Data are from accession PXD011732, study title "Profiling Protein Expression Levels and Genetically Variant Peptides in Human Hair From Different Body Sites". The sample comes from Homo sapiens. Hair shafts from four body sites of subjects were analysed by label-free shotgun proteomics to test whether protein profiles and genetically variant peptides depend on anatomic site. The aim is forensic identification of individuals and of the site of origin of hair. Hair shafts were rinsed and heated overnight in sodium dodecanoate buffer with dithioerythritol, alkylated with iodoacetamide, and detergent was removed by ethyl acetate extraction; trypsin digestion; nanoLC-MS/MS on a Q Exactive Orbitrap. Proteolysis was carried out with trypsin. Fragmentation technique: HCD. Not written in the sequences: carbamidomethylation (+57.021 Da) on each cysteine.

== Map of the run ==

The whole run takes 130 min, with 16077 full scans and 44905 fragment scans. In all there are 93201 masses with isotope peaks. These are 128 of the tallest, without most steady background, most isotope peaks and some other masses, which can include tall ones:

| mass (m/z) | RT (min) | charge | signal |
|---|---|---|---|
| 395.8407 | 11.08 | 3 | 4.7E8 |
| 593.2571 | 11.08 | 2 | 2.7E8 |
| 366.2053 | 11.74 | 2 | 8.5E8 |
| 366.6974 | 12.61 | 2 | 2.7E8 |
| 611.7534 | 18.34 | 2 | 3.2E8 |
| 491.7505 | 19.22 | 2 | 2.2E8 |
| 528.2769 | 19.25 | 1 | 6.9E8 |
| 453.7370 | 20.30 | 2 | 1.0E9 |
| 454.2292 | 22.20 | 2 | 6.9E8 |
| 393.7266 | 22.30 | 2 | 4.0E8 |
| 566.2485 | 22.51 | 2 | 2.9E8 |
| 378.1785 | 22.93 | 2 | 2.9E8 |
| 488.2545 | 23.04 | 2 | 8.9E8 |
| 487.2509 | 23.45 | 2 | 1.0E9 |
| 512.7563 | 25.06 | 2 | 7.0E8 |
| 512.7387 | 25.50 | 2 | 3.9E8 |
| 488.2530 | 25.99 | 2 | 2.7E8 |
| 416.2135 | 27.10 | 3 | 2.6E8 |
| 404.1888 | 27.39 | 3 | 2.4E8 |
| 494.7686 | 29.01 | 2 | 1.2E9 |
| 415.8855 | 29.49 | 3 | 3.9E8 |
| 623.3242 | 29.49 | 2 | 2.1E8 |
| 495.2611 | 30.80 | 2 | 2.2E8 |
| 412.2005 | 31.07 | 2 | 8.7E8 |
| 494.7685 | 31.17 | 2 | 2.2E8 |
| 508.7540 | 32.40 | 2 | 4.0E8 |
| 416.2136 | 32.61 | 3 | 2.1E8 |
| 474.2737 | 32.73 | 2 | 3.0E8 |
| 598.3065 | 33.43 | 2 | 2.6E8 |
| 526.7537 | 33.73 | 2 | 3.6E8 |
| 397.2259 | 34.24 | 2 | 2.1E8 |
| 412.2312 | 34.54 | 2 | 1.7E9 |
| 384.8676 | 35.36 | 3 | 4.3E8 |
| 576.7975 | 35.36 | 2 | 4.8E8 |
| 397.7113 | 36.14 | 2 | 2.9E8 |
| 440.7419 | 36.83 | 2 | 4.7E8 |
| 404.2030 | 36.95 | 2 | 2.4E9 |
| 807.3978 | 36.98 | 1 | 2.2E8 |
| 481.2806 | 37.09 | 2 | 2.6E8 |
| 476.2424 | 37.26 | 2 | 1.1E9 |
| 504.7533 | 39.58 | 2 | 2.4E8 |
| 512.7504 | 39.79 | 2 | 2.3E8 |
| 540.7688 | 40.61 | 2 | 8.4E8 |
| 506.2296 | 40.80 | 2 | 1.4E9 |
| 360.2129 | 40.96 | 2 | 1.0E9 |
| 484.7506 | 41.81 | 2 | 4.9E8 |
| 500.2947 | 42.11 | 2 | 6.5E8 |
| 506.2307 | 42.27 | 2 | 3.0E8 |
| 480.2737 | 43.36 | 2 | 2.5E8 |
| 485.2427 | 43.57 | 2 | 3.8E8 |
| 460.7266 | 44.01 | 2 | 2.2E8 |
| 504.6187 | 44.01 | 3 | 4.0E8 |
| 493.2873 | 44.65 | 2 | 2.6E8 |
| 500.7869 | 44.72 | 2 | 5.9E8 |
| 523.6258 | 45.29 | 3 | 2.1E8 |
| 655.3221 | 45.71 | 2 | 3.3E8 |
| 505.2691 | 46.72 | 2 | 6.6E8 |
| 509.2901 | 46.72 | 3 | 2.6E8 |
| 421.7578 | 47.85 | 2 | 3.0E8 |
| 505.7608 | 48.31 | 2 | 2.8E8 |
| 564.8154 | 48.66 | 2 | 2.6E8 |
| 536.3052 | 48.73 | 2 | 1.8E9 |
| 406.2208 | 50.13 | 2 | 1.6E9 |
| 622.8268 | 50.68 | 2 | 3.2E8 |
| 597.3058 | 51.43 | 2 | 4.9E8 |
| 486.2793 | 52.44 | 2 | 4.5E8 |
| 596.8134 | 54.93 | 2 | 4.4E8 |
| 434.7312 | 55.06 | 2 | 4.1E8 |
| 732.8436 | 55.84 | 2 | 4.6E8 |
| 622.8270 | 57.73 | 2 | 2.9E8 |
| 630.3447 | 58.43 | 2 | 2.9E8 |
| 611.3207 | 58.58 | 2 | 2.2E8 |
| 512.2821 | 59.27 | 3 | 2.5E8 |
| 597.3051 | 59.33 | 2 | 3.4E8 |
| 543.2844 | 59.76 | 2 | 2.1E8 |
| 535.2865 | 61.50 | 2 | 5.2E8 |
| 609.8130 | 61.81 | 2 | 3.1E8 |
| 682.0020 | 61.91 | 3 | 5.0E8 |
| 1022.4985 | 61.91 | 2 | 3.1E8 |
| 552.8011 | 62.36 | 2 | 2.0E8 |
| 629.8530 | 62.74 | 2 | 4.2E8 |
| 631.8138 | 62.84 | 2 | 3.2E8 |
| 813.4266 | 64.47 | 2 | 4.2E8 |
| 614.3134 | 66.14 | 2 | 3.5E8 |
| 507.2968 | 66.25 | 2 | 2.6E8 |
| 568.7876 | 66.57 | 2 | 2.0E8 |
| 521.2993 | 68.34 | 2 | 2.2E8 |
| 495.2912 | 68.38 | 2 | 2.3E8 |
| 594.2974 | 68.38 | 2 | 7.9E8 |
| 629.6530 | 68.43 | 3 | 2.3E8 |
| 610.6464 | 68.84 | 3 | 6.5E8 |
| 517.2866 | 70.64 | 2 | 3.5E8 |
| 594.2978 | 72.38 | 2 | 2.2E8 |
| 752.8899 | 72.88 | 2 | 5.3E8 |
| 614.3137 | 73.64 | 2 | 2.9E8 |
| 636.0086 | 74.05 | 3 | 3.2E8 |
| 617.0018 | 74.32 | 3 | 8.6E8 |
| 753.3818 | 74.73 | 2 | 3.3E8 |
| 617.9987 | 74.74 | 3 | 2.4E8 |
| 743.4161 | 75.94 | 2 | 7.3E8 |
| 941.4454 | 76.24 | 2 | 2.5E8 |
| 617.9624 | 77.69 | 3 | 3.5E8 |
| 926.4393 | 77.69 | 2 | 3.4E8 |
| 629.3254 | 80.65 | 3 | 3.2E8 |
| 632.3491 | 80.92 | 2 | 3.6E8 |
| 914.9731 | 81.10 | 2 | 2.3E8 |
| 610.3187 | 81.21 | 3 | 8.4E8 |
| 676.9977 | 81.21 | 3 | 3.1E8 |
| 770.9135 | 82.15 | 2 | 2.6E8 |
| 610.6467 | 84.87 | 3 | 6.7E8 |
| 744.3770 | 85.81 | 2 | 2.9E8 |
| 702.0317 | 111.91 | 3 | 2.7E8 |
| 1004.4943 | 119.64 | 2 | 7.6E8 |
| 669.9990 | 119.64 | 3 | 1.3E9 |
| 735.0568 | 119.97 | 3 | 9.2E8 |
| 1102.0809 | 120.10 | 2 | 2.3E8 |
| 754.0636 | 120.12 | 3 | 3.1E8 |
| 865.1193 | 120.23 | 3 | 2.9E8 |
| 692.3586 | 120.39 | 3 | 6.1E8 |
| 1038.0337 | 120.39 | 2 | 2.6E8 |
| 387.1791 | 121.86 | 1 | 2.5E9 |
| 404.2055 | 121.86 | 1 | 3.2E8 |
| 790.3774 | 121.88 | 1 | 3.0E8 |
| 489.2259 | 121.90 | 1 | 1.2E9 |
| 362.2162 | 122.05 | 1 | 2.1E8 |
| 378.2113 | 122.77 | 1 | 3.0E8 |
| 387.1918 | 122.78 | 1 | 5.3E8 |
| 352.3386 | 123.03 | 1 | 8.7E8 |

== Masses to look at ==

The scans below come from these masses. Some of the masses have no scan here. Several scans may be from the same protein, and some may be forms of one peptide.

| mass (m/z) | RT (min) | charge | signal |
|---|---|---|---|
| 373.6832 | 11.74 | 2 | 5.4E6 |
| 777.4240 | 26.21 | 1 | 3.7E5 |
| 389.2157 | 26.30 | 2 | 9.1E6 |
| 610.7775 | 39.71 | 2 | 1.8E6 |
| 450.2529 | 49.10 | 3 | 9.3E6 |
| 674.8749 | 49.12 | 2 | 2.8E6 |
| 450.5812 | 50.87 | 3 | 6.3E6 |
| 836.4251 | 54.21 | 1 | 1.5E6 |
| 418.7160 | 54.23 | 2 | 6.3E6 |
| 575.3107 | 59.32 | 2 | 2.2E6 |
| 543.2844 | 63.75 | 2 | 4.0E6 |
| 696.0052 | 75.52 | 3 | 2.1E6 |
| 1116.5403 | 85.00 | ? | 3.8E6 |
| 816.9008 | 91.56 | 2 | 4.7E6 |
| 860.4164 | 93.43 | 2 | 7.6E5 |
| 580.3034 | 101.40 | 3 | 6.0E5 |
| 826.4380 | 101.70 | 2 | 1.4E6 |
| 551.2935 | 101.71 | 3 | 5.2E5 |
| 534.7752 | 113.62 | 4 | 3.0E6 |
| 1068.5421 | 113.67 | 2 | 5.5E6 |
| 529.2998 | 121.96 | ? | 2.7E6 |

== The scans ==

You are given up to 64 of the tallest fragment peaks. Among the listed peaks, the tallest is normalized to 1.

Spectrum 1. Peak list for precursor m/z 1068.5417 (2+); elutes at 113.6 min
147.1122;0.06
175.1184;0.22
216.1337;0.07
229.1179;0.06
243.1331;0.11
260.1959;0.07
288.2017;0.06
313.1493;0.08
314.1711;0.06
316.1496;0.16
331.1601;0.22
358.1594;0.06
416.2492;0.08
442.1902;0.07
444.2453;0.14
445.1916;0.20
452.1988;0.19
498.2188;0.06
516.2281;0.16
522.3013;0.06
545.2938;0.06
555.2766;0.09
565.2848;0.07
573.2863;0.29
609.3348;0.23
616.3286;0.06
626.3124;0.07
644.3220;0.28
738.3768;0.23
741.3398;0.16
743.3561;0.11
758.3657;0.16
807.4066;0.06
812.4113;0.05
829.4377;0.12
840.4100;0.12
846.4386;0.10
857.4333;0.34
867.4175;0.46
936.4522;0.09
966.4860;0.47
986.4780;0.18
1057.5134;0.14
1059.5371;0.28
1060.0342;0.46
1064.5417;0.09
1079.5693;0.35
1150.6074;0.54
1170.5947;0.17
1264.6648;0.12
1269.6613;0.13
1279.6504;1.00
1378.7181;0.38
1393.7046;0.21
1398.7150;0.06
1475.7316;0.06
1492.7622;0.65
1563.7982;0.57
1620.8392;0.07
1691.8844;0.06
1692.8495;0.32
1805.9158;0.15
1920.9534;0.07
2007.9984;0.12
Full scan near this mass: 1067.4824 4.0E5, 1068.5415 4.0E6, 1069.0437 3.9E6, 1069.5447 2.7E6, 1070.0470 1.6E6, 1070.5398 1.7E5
Matched peaks: {"175.12": "y1 +R", "288.20": "y2 +L", "522.30": "y4 +SF", "609.33": "y5 +S", "738.38": "y6 +E", "867.42": "y7 +E", "966.49": "y8 +V", "1079.57": "y9 +L", "1150.61": "y10 +A", "1279.65": "y11 +E", "1378.72": "y12 +V", "1492.76": "y13 +N", "1563.80": "y14 +A", "1692.85": "y15 +E", "1805.92": "y16 +L", "1920.95": "y17 +D", "2008.00": "y18 +S", "216.13": "b2 +KS", "331.16": "b3 +D", "444.25": "b4 +L", "573.29": "b5 +E", "644.32": "b6 +A", "758.37": "b7 +N", "857.43": "b8 +V", "986.48": "b9 +E", "1057.51": "b10 +A", "1170.59": "b11 +L", "1269.66": "b12 +V", "1398.72": "b13 +E", "1475.73": "y13-17", "313.15": "b3-18", "555.28": "b5-18", "626.31": "b6-18", "741.34": "b7-17", "840.41": "b8-17", "416.25": "a4", "545.29": "a5", "616.33": "a6", "829.44": "a8", "1059.54": "p-18(2+)", "1060.03": "p-17(2+)", "229.12": "int(DL)", "243.13": "int(LE)", "314.17": "int(LEA)", "316.15": "int(SDL)", "358.16": "int(DLE)", "445.19": "int(SDLE)"}
Top hit: KSDLEANVEALVEESSFLR - firm, 99%

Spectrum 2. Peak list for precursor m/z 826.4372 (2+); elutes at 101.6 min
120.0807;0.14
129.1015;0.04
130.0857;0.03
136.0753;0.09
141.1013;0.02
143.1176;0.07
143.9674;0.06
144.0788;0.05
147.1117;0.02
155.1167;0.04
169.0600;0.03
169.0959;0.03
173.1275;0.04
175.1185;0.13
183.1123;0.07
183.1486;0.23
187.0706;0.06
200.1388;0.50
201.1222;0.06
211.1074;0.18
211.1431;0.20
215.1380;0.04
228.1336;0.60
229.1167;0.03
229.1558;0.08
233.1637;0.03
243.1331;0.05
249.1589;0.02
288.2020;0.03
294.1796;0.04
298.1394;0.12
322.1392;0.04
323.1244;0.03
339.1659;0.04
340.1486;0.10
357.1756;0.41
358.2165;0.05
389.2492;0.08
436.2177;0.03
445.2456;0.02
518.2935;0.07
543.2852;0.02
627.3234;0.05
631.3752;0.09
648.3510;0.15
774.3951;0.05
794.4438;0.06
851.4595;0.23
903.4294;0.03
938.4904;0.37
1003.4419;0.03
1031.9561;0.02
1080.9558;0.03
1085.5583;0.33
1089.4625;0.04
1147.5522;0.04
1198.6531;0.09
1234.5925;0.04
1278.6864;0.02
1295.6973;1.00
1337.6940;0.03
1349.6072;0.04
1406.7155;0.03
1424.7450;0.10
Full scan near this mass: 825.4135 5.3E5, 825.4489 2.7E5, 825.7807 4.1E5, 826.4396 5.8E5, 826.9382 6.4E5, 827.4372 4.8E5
Matched peaks: {"175.12": "y1 +R", "288.20": "y2 +L", "389.25": "y3 +T", "518.29": "y4 +E", "631.38": "y5 +I", "794.44": "y6 +Y", "851.46": "y7 +G", "938.49": "y8 +S", "1085.56": "y9 +F", "543.29": "y9(2+)", "1198.65": "y10 +L", "1295.70": "y11 +P", "648.35": "y11(2+)", "1424.75": "y12 +E", "228.13": "b2 +NL", "357.18": "b3 +E", "1406.72": "y12-18", "211.11": "b2-17", "339.17": "b3-18", "340.15": "b3-17", "436.22": "b4-18", "200.14": "a2", "183.15": "int(PL-28)", "211.14": "int(PL)", "215.14": "int(TL)", "243.13": "int(LE)", "445.25": "int(PLFS)", "120.08": "imm. F", "136.08": "imm. Y"}
Top hit: NLEPLFSGYIETLR - firm, 99%

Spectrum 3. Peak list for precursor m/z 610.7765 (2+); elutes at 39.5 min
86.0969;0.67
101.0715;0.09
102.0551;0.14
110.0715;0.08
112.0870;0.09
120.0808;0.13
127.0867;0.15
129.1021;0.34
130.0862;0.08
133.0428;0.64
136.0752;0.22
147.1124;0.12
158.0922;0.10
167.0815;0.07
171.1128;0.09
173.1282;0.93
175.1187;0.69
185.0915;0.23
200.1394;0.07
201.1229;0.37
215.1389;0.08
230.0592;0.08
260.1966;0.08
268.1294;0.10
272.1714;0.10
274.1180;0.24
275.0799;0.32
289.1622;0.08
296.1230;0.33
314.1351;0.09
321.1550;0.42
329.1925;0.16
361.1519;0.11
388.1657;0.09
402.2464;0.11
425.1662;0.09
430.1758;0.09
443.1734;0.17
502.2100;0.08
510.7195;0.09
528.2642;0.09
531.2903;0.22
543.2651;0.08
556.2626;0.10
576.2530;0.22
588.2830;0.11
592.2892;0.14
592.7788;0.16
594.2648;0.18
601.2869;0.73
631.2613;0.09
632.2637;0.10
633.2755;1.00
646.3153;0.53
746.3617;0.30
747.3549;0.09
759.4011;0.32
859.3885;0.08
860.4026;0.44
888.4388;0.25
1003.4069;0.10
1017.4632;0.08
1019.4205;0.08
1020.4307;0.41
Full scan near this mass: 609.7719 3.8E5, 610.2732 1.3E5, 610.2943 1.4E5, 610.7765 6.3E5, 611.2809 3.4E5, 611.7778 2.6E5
Matched peaks: {"175.12": "y1 +R", "272.17": "y2 +P", "329.19": "y3 +G", "576.25": "y5 +SC", "633.28": "y6 +G", "746.36": "y7 +L", "860.40": "y8 +N", "1020.43": "y9 +C", "510.72": "y9(2+)", "201.12": "b2 +SL", "361.15": "b3 +C", "588.28": "b5 +NL", "158.09": "y1-17", "1003.41": "y9-17", "502.21": "y9-17(2+)", "173.13": "a2", "171.11": "int(LG)", "275.08": "int(CN)", "388.17": "int(LCN)", "86.10": "imm. L/I", "112.09": "imm. R-17", "133.04": "imm. C(cam)"}
Top hit: SLCNLGSCGPR - firm, 99%

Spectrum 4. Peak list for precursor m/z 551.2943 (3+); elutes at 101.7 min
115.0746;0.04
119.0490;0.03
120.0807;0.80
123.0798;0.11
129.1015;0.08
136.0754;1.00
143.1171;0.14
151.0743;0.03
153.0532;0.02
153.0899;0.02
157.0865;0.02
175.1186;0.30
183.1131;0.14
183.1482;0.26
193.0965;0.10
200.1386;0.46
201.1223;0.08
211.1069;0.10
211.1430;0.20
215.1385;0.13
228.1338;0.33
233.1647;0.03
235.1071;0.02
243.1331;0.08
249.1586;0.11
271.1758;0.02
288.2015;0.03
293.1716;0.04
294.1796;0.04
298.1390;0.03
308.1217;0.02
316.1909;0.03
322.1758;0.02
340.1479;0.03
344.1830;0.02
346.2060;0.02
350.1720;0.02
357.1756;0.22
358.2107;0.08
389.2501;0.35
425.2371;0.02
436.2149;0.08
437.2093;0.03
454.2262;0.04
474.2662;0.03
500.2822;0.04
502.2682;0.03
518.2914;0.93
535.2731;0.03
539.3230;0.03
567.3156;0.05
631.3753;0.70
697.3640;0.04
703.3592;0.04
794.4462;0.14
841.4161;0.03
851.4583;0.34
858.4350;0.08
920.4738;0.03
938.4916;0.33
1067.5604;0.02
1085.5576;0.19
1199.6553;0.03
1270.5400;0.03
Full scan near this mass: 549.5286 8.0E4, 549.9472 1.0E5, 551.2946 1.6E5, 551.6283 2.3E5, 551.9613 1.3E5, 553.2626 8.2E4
The same neutral mass as scan 2, in a different charge state and at about the same time. Shared peaks include that scan's y1, y2, y3, y4, y5, y7, y8 and y9.
Matched peaks: {"175.12": "y1 +R", "288.20": "y2 +L", "389.25": "y3 +T", "518.29": "y4 +E", "631.38": "y5 +I", "316.19": "y5(2+)", "851.46": "y7 +GY", "938.49": "y8 +S", "1085.56": "y9 +F", "228.13": "b2 +NL", "357.18": "b3 +E", "454.23": "b4 +P", "567.32": "b5 +L", "858.44": "b8 +FSG", "271.18": "y2-17", "500.28": "y4-18", "920.47": "y8-18", "211.11": "b2-17", "340.15": "b3-17", "436.21": "b4-18", "200.14": "a2", "183.15": "int(PL-28)", "211.14": "int(PL)", "215.14": "int(TL)", "235.11": "int(FS)", "243.13": "int(LE)", "308.12": "int(SGY)", "344.18": "int(IET)", "358.21": "int(PLF)", "502.27": "int(PLFSG)", "120.08": "imm. F", "136.08": "imm. Y"}
Top hit: NLEPLFSGYIETLR - firm, 99%

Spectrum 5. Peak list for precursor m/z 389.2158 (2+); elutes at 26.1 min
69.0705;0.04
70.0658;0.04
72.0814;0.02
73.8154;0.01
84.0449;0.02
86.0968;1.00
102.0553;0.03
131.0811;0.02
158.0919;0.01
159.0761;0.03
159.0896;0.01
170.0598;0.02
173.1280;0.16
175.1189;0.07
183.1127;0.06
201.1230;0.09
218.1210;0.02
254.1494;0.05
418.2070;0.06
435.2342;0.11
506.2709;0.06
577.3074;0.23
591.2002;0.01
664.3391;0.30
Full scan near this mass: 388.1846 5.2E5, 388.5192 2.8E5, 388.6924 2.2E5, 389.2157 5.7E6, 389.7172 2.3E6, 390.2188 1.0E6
Matched peaks: {"175.12": "y1 +R", "435.23": "y3 +PY", "506.27": "y4 +A", "577.31": "y5 +A", "664.34": "y6 +S", "201.12": "b2 +IS", "158.09": "y1-17", "418.21": "y3-17", "183.11": "b2-18", "254.15": "b3-18", "173.13": "a2", "131.08": "int(SA-28)", "159.08": "int(SA)", "70.07": "imm. P", "86.10": "imm. L/I"}
Top hit: ISAAPYR - firm, 99%

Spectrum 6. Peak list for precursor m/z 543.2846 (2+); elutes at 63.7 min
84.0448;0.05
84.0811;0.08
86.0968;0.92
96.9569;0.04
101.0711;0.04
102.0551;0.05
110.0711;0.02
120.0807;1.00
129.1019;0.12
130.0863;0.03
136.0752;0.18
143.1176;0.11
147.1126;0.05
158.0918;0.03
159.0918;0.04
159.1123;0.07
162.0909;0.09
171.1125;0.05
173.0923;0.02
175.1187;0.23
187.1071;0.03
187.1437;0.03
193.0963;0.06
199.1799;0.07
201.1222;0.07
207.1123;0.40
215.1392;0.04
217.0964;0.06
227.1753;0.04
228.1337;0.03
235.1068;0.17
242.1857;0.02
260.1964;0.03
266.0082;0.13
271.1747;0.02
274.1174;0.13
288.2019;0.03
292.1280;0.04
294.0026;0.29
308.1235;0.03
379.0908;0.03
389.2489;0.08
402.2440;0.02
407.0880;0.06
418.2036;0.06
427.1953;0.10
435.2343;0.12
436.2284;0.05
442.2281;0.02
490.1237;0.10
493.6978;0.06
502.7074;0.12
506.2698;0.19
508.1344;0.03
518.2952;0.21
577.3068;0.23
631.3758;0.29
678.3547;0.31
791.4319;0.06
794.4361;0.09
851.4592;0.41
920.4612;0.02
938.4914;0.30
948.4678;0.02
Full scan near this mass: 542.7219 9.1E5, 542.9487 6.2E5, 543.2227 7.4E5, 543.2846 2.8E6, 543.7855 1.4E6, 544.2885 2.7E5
Against scan 2, this peptide measures about 566.31 Da lighter. The peaks in common include scan 2's y1, y2, y3, y4, y5, y6, y7 and y8.
Matched peaks: {"175.12": "y1 +R", "288.20": "y2 +L", "389.25": "y3 +T", "518.30": "y4 +E", "631.38": "y5 +I", "794.44": "y6 +Y", "851.46": "y7 +G", "938.49": "y8 +S", "235.11": "b2 +FS", "292.13": "b3 +G", "158.09": "y1-17", "271.17": "y2-17", "217.10": "b2-18", "274.12": "b3-18", "207.11": "a2", "187.14": "int(TL-28)", "215.14": "int(TL)", "308.12": "int(SGY)", "84.04": "imm. E-18", "86.10": "imm. L/I", "102.06": "imm. E", "120.08": "imm. F", "136.08": "imm. Y"}
Top hit: FSGYIETLR - firm, 99%

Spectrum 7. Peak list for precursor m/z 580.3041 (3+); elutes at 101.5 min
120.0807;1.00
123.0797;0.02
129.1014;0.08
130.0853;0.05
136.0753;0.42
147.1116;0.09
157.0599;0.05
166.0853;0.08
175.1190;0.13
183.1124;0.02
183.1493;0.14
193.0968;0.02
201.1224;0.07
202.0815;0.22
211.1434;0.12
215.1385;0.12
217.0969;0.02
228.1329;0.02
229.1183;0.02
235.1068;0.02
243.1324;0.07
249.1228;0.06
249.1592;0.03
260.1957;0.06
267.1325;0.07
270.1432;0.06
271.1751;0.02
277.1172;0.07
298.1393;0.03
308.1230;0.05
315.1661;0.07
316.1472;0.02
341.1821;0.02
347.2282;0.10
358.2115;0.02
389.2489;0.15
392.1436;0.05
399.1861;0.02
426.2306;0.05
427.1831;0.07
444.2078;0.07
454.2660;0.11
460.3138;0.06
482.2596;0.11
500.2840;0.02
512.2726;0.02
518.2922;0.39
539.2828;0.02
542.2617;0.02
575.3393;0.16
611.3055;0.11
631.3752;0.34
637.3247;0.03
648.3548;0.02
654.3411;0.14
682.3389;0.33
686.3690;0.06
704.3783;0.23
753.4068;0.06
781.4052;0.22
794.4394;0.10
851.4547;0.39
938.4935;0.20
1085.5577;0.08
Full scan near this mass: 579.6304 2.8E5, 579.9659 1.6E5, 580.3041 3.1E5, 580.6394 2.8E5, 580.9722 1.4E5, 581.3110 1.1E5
Compared with scan 4, the neutral mass is about 87.03 Da heavier. Shared peaks include that scan's y1, y3, y4, y5, y7, y8 and y9. Moved by the same mass: that scan's b2 to 315.17 (b3 here), b3 to 444.21 (b4 here), b5 to 654.34 (b6 here).
Matched peaks: {"175.12": "y1 +R", "389.25": "y3 +TL", "518.29": "y4 +E", "631.38": "y5 +I", "794.44": "y6 +Y", "851.45": "y7 +G", "426.23": "y7(2+)", "938.49": "y8 +S", "1085.56": "y9 +F", "648.35": "y11(2+) +PL", "202.08": "b2 +SN", "315.17": "b3 +L", "444.21": "b4 +E", "654.34": "b6 +PL", "271.18": "y2-17", "500.28": "y4-18", "298.14": "b3-17", "427.18": "b4-17", "637.32": "b6-17", "183.15": "int(PL-28)", "211.14": "int(PL)", "215.14": "int(TL)", "217.10": "int(FS-18)", "228.13": "int(NL)", "235.11": "int(FS)", "243.13": "int(LE)", "308.12": "int(SGY)", "358.21": "int(PLF)", "120.08": "imm. F", "136.08": "imm. Y"}
Top hit: SNLEPLFSGYIETLR - firm, 99%

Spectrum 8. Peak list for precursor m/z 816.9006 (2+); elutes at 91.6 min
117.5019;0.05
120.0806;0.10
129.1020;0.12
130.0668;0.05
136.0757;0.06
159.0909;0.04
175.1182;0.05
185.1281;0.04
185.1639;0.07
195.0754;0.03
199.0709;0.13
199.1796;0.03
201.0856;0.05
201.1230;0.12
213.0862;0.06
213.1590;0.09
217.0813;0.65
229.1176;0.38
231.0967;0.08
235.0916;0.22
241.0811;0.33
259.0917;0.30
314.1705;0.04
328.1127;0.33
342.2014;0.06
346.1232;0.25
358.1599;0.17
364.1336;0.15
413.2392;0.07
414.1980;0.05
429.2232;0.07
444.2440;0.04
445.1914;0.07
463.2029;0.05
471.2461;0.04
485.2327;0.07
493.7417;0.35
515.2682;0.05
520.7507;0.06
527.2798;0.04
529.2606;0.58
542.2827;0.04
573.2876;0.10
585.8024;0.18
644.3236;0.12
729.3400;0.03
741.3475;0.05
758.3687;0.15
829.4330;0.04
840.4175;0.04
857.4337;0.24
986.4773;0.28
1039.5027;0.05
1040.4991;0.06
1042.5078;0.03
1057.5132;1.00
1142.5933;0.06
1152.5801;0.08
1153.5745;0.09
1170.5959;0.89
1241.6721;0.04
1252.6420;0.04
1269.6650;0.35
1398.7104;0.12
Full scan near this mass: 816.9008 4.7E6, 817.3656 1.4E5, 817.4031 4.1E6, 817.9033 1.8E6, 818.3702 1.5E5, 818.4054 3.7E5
Compared with scan 1, the neutral mass is about 503.28 Da lighter. The peaks in common include that scan's b6, b7, b8, b9, b10, b11, b12 and b13. Moved by the same mass: that scan's y6 to 235.09 (y2 here), y7 to 364.13 (y3 here), y8 to 463.20 (y4 here).
Matched peaks: {"235.09": "y2 +ES", "364.13": "y3 +E", "463.20": "y4 +V", "444.24": "b4", "573.29": "b5 +E", "644.32": "b6 +A", "758.37": "b7 +N", "857.43": "b8 +V", "429.22": "b8(2+)", "986.48": "b9 +E", "493.74": "b9(2+)", "1057.51": "b10 +A", "529.26": "b10(2+)", "1170.60": "b11 +L", "585.80": "b11(2+)", "1269.67": "b12 +V", "1398.71": "b13 +E", "217.08": "y2-18", "346.12": "y3-18", "445.19": "y4-18", "1042.51": "y10-18", "485.23": "b9-17(2+)", "1039.50": "b10-18", "520.75": "b10-17(2+)", "1152.58": "b11-18", "1153.57": "b11-17", "1252.64": "b12-17", "1241.67": "a12", "185.13": "int(AL)", "185.16": "int(LV-28)", "201.09": "int(EA)", "201.12": "int(DL-28)", "213.16": "int(LV)", "229.12": "int(DL)", "231.10": "int(EE-28)", "241.08": "int(EE-18)", "259.09": "int(EE)", "314.17": "int(LEA)", "342.20": "int(LVE)", "358.16": "int(DLE)", "413.24": "int(VEAL)", "414.20": "int(EANV)", "471.25": "int(LVEE)", "1040.50": "b10-18 iso1"}
Top hit: KSDLEANVEALVEES - firm, 99%

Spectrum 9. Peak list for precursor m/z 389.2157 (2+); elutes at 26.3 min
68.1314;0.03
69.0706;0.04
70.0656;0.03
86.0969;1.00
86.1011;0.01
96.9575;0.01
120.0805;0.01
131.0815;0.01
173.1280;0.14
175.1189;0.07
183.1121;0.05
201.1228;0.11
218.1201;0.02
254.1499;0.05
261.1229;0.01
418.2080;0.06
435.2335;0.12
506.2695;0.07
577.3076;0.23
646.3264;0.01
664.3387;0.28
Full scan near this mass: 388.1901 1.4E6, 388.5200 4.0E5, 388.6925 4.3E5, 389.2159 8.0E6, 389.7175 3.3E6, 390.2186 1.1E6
Same precursor as scan 5 and at about the same time. The peaks in common include scan 5's b2, y1, y3, y4, y5 and y6.
Matched peaks: {"175.12": "y1 +R", "435.23": "y3 +PY", "506.27": "y4 +A", "577.31": "y5 +A", "664.34": "y6 +S", "201.12": "b2 +IS", "418.21": "y3-17", "646.33": "y6-18", "183.11": "b2-18", "254.15": "b3-18", "173.13": "a2", "261.12": "int(PY)", "70.07": "imm. P", "86.10": "imm. L/I"}
Top hit: ISAAPYR - firm, 99%

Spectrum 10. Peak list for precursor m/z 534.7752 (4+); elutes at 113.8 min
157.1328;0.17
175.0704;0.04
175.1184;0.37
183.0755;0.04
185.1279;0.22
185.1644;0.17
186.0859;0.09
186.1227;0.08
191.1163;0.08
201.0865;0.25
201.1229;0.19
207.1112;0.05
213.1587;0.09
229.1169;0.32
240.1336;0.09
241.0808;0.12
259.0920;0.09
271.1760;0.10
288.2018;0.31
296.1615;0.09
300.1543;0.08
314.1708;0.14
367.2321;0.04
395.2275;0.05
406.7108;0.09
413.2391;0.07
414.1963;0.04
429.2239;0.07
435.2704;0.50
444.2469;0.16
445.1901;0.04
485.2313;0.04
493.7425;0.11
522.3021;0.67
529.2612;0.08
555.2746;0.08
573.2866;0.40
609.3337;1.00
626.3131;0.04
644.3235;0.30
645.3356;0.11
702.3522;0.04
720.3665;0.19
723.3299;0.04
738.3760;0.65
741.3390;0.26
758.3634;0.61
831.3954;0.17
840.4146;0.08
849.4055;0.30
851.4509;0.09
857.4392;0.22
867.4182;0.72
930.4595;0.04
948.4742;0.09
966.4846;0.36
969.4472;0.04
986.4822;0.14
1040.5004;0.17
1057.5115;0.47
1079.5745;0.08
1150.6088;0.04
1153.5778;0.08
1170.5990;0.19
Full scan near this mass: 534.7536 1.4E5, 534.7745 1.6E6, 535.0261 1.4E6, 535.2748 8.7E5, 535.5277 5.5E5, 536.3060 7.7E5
Same neutral mass as scan 1, at another charge and at about the same time. The peaks in common include scan 1's y2, y4, y5, y6, y7, y8, y9 and y10.
Matched peaks: {"175.12": "y1 +R", "288.20": "y2 +L", "435.27": "y3 +F", "522.30": "y4 +S", "609.33": "y5 +S", "738.38": "y6 +E", "867.42": "y7 +E", "966.48": "y8 +V", "1079.57": "y9 +L", "1150.61": "y10 +A", "444.25": "b4", "573.29": "b5 +E", "644.32": "b6 +A", "758.36": "b7 +N", "857.44": "b8 +V", "429.22": "b8(2+)", "986.48": "b9 +E", "493.74": "b9(2+)", "1057.51": "b10 +A", "529.26": "b10(2+)", "1170.60": "b11 +L", "271.18": "y2-17", "720.37": "y6-18", "849.41": "y7-18", "948.47": "y8-18", "555.27": "b5-18", "626.31": "b6-18", "741.34": "b7-17", "840.41": "b8-17", "969.45": "b9-17", "485.23": "b9-17(2+)", "1153.58": "b11-17", "157.13": "int(AL-28)", "175.07": "int(SS)", "183.08": "int(EA-18)", "185.13": "int(AL)", "185.16": "int(LV-28)", "186.09": "int(AN)", "201.09": "int(EA)", "201.12": "int(DL-28)", "213.16": "int(LV)", "229.12": "int(DL)", "241.08": "int(EE-18)", "259.09": "int(EE)", "296.16": "int(LEA-18)", "300.15": "int(VEA)", "314.17": "int(LEA)", "413.24": "int(VEAL)", "414.20": "int(EANV)", "445.19": "int(SDLE)"}
Top hit: KSDLEANVEALVEESSFLR - firm, 99%

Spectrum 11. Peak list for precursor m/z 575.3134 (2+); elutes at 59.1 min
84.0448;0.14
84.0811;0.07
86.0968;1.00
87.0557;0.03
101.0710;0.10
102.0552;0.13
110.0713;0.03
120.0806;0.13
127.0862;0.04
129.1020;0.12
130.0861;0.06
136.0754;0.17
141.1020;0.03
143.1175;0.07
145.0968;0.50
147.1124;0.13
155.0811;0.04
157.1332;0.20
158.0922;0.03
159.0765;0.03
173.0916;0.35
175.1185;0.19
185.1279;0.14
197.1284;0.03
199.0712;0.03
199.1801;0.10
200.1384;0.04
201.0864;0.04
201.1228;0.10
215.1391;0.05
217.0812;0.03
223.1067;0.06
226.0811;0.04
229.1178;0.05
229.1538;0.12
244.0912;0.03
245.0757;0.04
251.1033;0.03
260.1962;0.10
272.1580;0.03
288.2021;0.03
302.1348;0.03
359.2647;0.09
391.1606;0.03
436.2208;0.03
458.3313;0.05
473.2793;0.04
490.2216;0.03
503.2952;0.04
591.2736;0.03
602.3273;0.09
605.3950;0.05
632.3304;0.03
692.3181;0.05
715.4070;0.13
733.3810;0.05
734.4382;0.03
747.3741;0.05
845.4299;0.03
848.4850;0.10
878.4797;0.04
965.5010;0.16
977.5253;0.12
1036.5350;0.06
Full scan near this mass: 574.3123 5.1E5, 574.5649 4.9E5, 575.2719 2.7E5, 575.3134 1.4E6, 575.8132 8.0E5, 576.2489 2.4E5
Matched peaks: {"147.11": "y1 +K", "260.20": "y2 +L", "359.26": "y3 +V", "458.33": "y4 +V", "605.40": "y5 +F", "734.44": "y6 +E", "848.49": "y7 +N", "977.53": "y8 +E", "173.09": "b2 +TA", "302.13": "b3 +E", "129.10": "y1-18", "130.09": "y1-17", "155.08": "b2-18", "145.10": "a2", "201.09": "int(AE)", "226.08": "int(EN-18)", "244.09": "int(EN)", "391.16": "int(NEF)", "84.04": "imm. E-18", "84.08": "imm. K-17", "86.10": "imm. L/I", "87.06": "imm. N", "102.06": "imm. E", "120.08": "imm. F"}
Top hit: TAENEFVVLK - good, 90%

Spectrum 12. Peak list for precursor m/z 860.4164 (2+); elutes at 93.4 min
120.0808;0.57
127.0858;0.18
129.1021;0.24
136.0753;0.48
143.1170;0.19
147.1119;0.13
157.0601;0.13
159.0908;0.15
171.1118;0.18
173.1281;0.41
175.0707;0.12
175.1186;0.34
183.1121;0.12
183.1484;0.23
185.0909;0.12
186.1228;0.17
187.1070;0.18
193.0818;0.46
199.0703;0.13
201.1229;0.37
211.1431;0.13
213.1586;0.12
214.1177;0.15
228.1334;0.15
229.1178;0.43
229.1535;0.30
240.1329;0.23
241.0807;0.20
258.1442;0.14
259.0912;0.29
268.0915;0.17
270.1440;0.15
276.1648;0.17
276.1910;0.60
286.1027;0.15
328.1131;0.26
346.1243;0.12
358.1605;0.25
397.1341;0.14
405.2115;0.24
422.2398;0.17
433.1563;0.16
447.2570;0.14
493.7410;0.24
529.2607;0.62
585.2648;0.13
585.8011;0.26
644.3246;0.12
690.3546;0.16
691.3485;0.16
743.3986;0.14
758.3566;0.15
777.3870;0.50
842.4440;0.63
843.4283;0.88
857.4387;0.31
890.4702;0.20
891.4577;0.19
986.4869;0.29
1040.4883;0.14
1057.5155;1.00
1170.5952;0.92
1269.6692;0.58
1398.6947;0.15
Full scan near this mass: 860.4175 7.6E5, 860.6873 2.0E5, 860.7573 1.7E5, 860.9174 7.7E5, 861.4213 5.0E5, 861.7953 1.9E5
Relative to scan 8, this peptide measures about 87.03 Da heavier. Recurring here: that scan's b9, b9(2+), b10, b10(2+), b11, b11(2+), b12 and b13.
Matched peaks: {"193.08": "y2 +SS", "644.32": "b6", "758.36": "b7 +N", "857.44": "b8 +V", "986.49": "b9 +E", "493.74": "b9(2+)", "1057.52": "b10 +A", "529.26": "b10(2+)", "1170.60": "b11 +L", "585.80": "b11(2+)", "1269.67": "b12 +V", "1398.69": "b13 +E", "175.07": "y2-18", "433.16": "y4-18", "1040.49": "b10-17", "691.35": "b13-17(2+)", "328.11": "int(EES-18)", "346.12": "int(EES)", "358.16": "int(DLE)"}
Top hit: KSDLEANVEALVEESS - firm, 99%

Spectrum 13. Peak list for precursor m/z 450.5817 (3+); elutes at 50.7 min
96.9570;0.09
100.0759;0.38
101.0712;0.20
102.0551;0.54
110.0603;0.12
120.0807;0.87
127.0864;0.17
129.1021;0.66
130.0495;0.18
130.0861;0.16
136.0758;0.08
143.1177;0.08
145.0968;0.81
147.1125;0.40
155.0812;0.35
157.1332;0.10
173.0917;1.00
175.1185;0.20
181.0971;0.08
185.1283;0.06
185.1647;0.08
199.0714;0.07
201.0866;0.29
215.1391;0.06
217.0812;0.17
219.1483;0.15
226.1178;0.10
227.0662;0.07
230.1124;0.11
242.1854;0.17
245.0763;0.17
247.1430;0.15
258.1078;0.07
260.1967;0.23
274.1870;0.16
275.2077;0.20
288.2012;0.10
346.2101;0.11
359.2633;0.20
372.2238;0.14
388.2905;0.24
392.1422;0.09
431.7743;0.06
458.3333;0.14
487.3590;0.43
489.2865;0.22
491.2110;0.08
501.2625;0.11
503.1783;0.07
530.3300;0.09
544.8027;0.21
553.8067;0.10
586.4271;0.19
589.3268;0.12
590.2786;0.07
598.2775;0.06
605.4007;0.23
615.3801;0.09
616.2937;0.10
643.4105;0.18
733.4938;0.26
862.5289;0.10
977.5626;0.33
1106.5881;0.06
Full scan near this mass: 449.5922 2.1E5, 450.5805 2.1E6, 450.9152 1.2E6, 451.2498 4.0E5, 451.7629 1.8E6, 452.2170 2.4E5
Matched peaks: {"147.11": "y1 +K", "275.21": "y2 +K", "388.29": "y3 +L", "487.36": "y4 +V", "586.43": "y5 +V", "733.49": "y6 +F", "862.53": "y7 +E", "431.77": "y7(2+)", "977.56": "y8 +N(+0.98)", "489.29": "y8(2+)", "553.81": "y9(2+) +E", "589.33": "y10(2+) +A", "173.09": "b2 +AT", "129.10": "y1-18", "130.09": "y1-17", "544.80": "y9-18(2+)", "155.08": "b2-18", "226.12": "b3-18", "145.10": "a2", "201.09": "int(AE)", "217.08": "int(EN(+0.98)-28)", "219.15": "int(FV-28)", "227.07": "int(EN(+0.98)-18)", "242.19": "int(LK)", "245.08": "int(EN(+0.98))", "247.14": "int(FV)", "346.21": "int(FVV)", "392.14": "int(N(+0.98)EF)", "491.21": "int(N(+0.98)EFV)", "102.06": "imm. E", "120.08": "imm. F"}
Top hit: ATAEN(+0.98)EFVVLKK - firm, 99%

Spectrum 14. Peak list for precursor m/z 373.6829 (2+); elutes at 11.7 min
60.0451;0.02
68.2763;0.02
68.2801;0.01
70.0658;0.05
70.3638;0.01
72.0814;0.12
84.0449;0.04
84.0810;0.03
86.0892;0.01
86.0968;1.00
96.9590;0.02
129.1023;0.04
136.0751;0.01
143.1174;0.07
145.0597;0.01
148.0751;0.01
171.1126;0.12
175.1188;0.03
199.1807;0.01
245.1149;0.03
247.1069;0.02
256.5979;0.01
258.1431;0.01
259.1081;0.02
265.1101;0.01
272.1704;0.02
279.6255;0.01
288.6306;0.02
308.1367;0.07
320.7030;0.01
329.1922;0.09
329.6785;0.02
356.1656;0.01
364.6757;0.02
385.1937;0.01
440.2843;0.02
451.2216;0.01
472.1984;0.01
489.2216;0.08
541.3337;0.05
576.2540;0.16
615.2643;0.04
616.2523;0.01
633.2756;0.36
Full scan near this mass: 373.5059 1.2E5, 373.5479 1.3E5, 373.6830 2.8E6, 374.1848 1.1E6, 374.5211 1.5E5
Compared with scan 3, the neutral mass is about 474.19 Da lighter. The peaks in common include scan 3's y1, y2, y3, y5 and y6.
Matched peaks: {"175.12": "y1 +R", "272.17": "y2 +P", "329.19": "y3 +G", "489.22": "y4 +C", "245.11": "y4(2+)", "576.25": "y5 +S", "288.63": "y5(2+)", "633.28": "y6 +G", "171.11": "b2 +LG", "258.14": "b3 +S", "472.20": "y4-17", "279.63": "y5-18(2+)", "615.26": "y6-18", "616.25": "y6-17", "308.14": "y6-18(2+)", "143.12": "a2", "364.68": "p-18(2+)", "145.06": "int(GS)", "60.05": "imm. S", "70.07": "imm. P", "86.10": "imm. L/I"}
Top hit: LGSCGPR - firm, 99%

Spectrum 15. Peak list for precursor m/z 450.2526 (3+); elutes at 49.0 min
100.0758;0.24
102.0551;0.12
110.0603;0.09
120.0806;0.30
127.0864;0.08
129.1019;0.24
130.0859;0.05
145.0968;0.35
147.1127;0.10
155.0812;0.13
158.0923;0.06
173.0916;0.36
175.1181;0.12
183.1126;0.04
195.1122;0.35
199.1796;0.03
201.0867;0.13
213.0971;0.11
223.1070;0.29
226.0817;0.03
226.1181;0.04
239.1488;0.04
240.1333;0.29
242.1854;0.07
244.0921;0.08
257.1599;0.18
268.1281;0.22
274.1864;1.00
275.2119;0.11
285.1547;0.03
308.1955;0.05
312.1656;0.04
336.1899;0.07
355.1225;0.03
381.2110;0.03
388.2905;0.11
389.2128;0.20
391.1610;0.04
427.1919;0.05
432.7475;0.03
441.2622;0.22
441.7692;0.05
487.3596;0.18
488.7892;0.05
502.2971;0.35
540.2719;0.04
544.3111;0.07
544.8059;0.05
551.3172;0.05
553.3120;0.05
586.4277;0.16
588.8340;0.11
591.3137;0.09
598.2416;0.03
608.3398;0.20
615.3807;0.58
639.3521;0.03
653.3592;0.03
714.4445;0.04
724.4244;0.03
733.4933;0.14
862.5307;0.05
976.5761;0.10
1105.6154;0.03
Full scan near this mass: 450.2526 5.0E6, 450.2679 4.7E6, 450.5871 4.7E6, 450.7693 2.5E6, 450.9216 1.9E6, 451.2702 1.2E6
Compared with scan 13, this peptide measures about 0.99 Da lighter. Shared peaks include that scan's b2, y1, y2, y3, y4, y5, y6 and y7. Shifted by that mass, divided by the ion's charge: that scan's y8 to 976.58, y8(2+) to 488.79, y9(2+) to 553.31, y10(2+) to 588.83.
Matched peaks: {"147.11": "y1 +K", "275.21": "y2 +K", "388.29": "y3 +L", "487.36": "y4 +V", "586.43": "y5 +V", "733.49": "y6 +F", "862.53": "y7 +E", "976.58": "y8 +N", "488.79": "y8(2+)", "1105.62": "y9 +E", "553.31": "y9(2+)", "588.83": "y10(2+) +A", "639.35": "y11(2+) +T", "173.09": "b2 +AT", "129.10": "y1-18", "130.09": "y1-17", "544.31": "y9-18(2+)", "544.81": "y9-17(2+)", "155.08": "b2-18", "226.12": "b3-18", "598.24": "b6-18", "145.10": "a2", "391.16": "int(NEF)", "102.06": "imm. E", "120.08": "imm. F"}
Top hit: ATAENEFVVLKK - good, 90% / TAAENEFVVLKK - speculative, 10%

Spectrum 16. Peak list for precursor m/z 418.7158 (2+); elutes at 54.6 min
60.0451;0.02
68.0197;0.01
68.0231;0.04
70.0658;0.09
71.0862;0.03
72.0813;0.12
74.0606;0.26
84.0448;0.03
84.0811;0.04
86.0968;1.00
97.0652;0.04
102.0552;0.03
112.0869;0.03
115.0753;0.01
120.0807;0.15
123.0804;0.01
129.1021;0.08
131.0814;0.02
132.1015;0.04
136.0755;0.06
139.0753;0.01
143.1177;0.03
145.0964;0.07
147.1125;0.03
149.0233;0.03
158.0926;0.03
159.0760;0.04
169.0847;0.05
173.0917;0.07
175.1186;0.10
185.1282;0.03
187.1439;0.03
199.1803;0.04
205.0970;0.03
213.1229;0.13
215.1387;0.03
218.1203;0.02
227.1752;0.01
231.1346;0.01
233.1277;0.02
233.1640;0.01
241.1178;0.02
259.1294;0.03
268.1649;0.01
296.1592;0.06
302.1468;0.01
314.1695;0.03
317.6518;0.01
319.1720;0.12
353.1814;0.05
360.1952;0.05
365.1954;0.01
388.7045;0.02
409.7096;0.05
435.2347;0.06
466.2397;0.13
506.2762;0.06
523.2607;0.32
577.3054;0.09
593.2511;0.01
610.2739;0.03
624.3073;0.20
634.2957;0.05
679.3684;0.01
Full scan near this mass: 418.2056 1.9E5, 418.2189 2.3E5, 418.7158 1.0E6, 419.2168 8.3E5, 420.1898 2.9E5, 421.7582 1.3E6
Matched peaks: {"175.12": "y1 +R", "319.17": "y3 +GS", "466.24": "y4 +F", "523.26": "y5 +G", "624.31": "y6 +T", "213.12": "b2 +(+42.01)-GL", "314.17": "b3 +T", "158.09": "y1-17", "302.15": "y3-17", "360.20": "y7-18(2+)", "296.16": "b3-18", "353.18": "b4-18", "185.13": "a2", "409.71": "p-18(2+)", "131.08": "int(TG-28)", "159.08": "int(TG)", "187.14": "int(LT-28)", "205.10": "int(GF)", "215.14": "int(LT)", "60.05": "imm. S", "74.06": "imm. T", "86.10": "imm. L/I", "112.09": "imm. R-17", "120.08": "imm. F"}
Top hit: (+42.01)-GLTGFGSR - good, 85% / other - speculative, 15%

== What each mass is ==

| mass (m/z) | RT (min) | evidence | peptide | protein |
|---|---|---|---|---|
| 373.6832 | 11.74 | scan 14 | LGSCGPR | KRT85 (or a close relative) |
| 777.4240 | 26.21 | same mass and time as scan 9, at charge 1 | ISAAPYR | KRT85 (or a close relative) |
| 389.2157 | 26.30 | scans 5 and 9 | ISAAPYR | KRT85 (or a close relative) |
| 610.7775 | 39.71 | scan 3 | SLCNLGSCGPR | KRT85 (or a close relative) |
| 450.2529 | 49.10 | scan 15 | ATAENEFVVLKK | KRT85 (or a close relative) |
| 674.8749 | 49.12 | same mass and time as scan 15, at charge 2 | ATAENEFVVLKK | KRT85 (or a close relative) |
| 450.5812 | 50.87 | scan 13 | ATAEN(+0.98)EFVVLKK | KRT85 (or a close relative) |
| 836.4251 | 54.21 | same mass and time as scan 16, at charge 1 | (+42.01)-GLTGFGSR | KRT85 (or a close relative) |
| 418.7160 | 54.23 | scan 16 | (+42.01)-GLTGFGSR | KRT85 (or a close relative) |
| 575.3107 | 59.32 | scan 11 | TAENEFVVLK | KRT85 (or a close relative) |
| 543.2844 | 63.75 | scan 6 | FSGYIETLR | KRT85 (or a close relative) |
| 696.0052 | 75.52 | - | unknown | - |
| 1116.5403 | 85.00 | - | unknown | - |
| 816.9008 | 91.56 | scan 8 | KSDLEANVEALVEES | KRT85 (or a close relative) |
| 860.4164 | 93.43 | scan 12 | KSDLEANVEALVEESS | KRT85 (or a close relative) |
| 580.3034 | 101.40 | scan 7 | SNLEPLFSGYIETLR | KRT85 (or a close relative) |
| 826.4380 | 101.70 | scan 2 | NLEPLFSGYIETLR | KRT85 (or a close relative) |
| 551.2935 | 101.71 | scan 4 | NLEPLFSGYIETLR | KRT85 (or a close relative) |
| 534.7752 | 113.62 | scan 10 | KSDLEANVEALVEESSFLR | KRT85 (or a close relative) |
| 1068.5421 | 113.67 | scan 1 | KSDLEANVEALVEESSFLR | KRT85 (or a close relative) |
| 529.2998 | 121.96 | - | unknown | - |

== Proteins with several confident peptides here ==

- Scans 1, 2, 3, 4, 5, 6, 7, 8, 9, 10, 11, 12, 13, 14, 15 and 16: 12 peptides of Keratin, type II cuticular Hb5 (KRT85, P78386). These scans cover residues 34-40, 47-65, 166-180, 219-230 and 239-257 of its 507 residues. 1 of the peptides could also come from a close relative.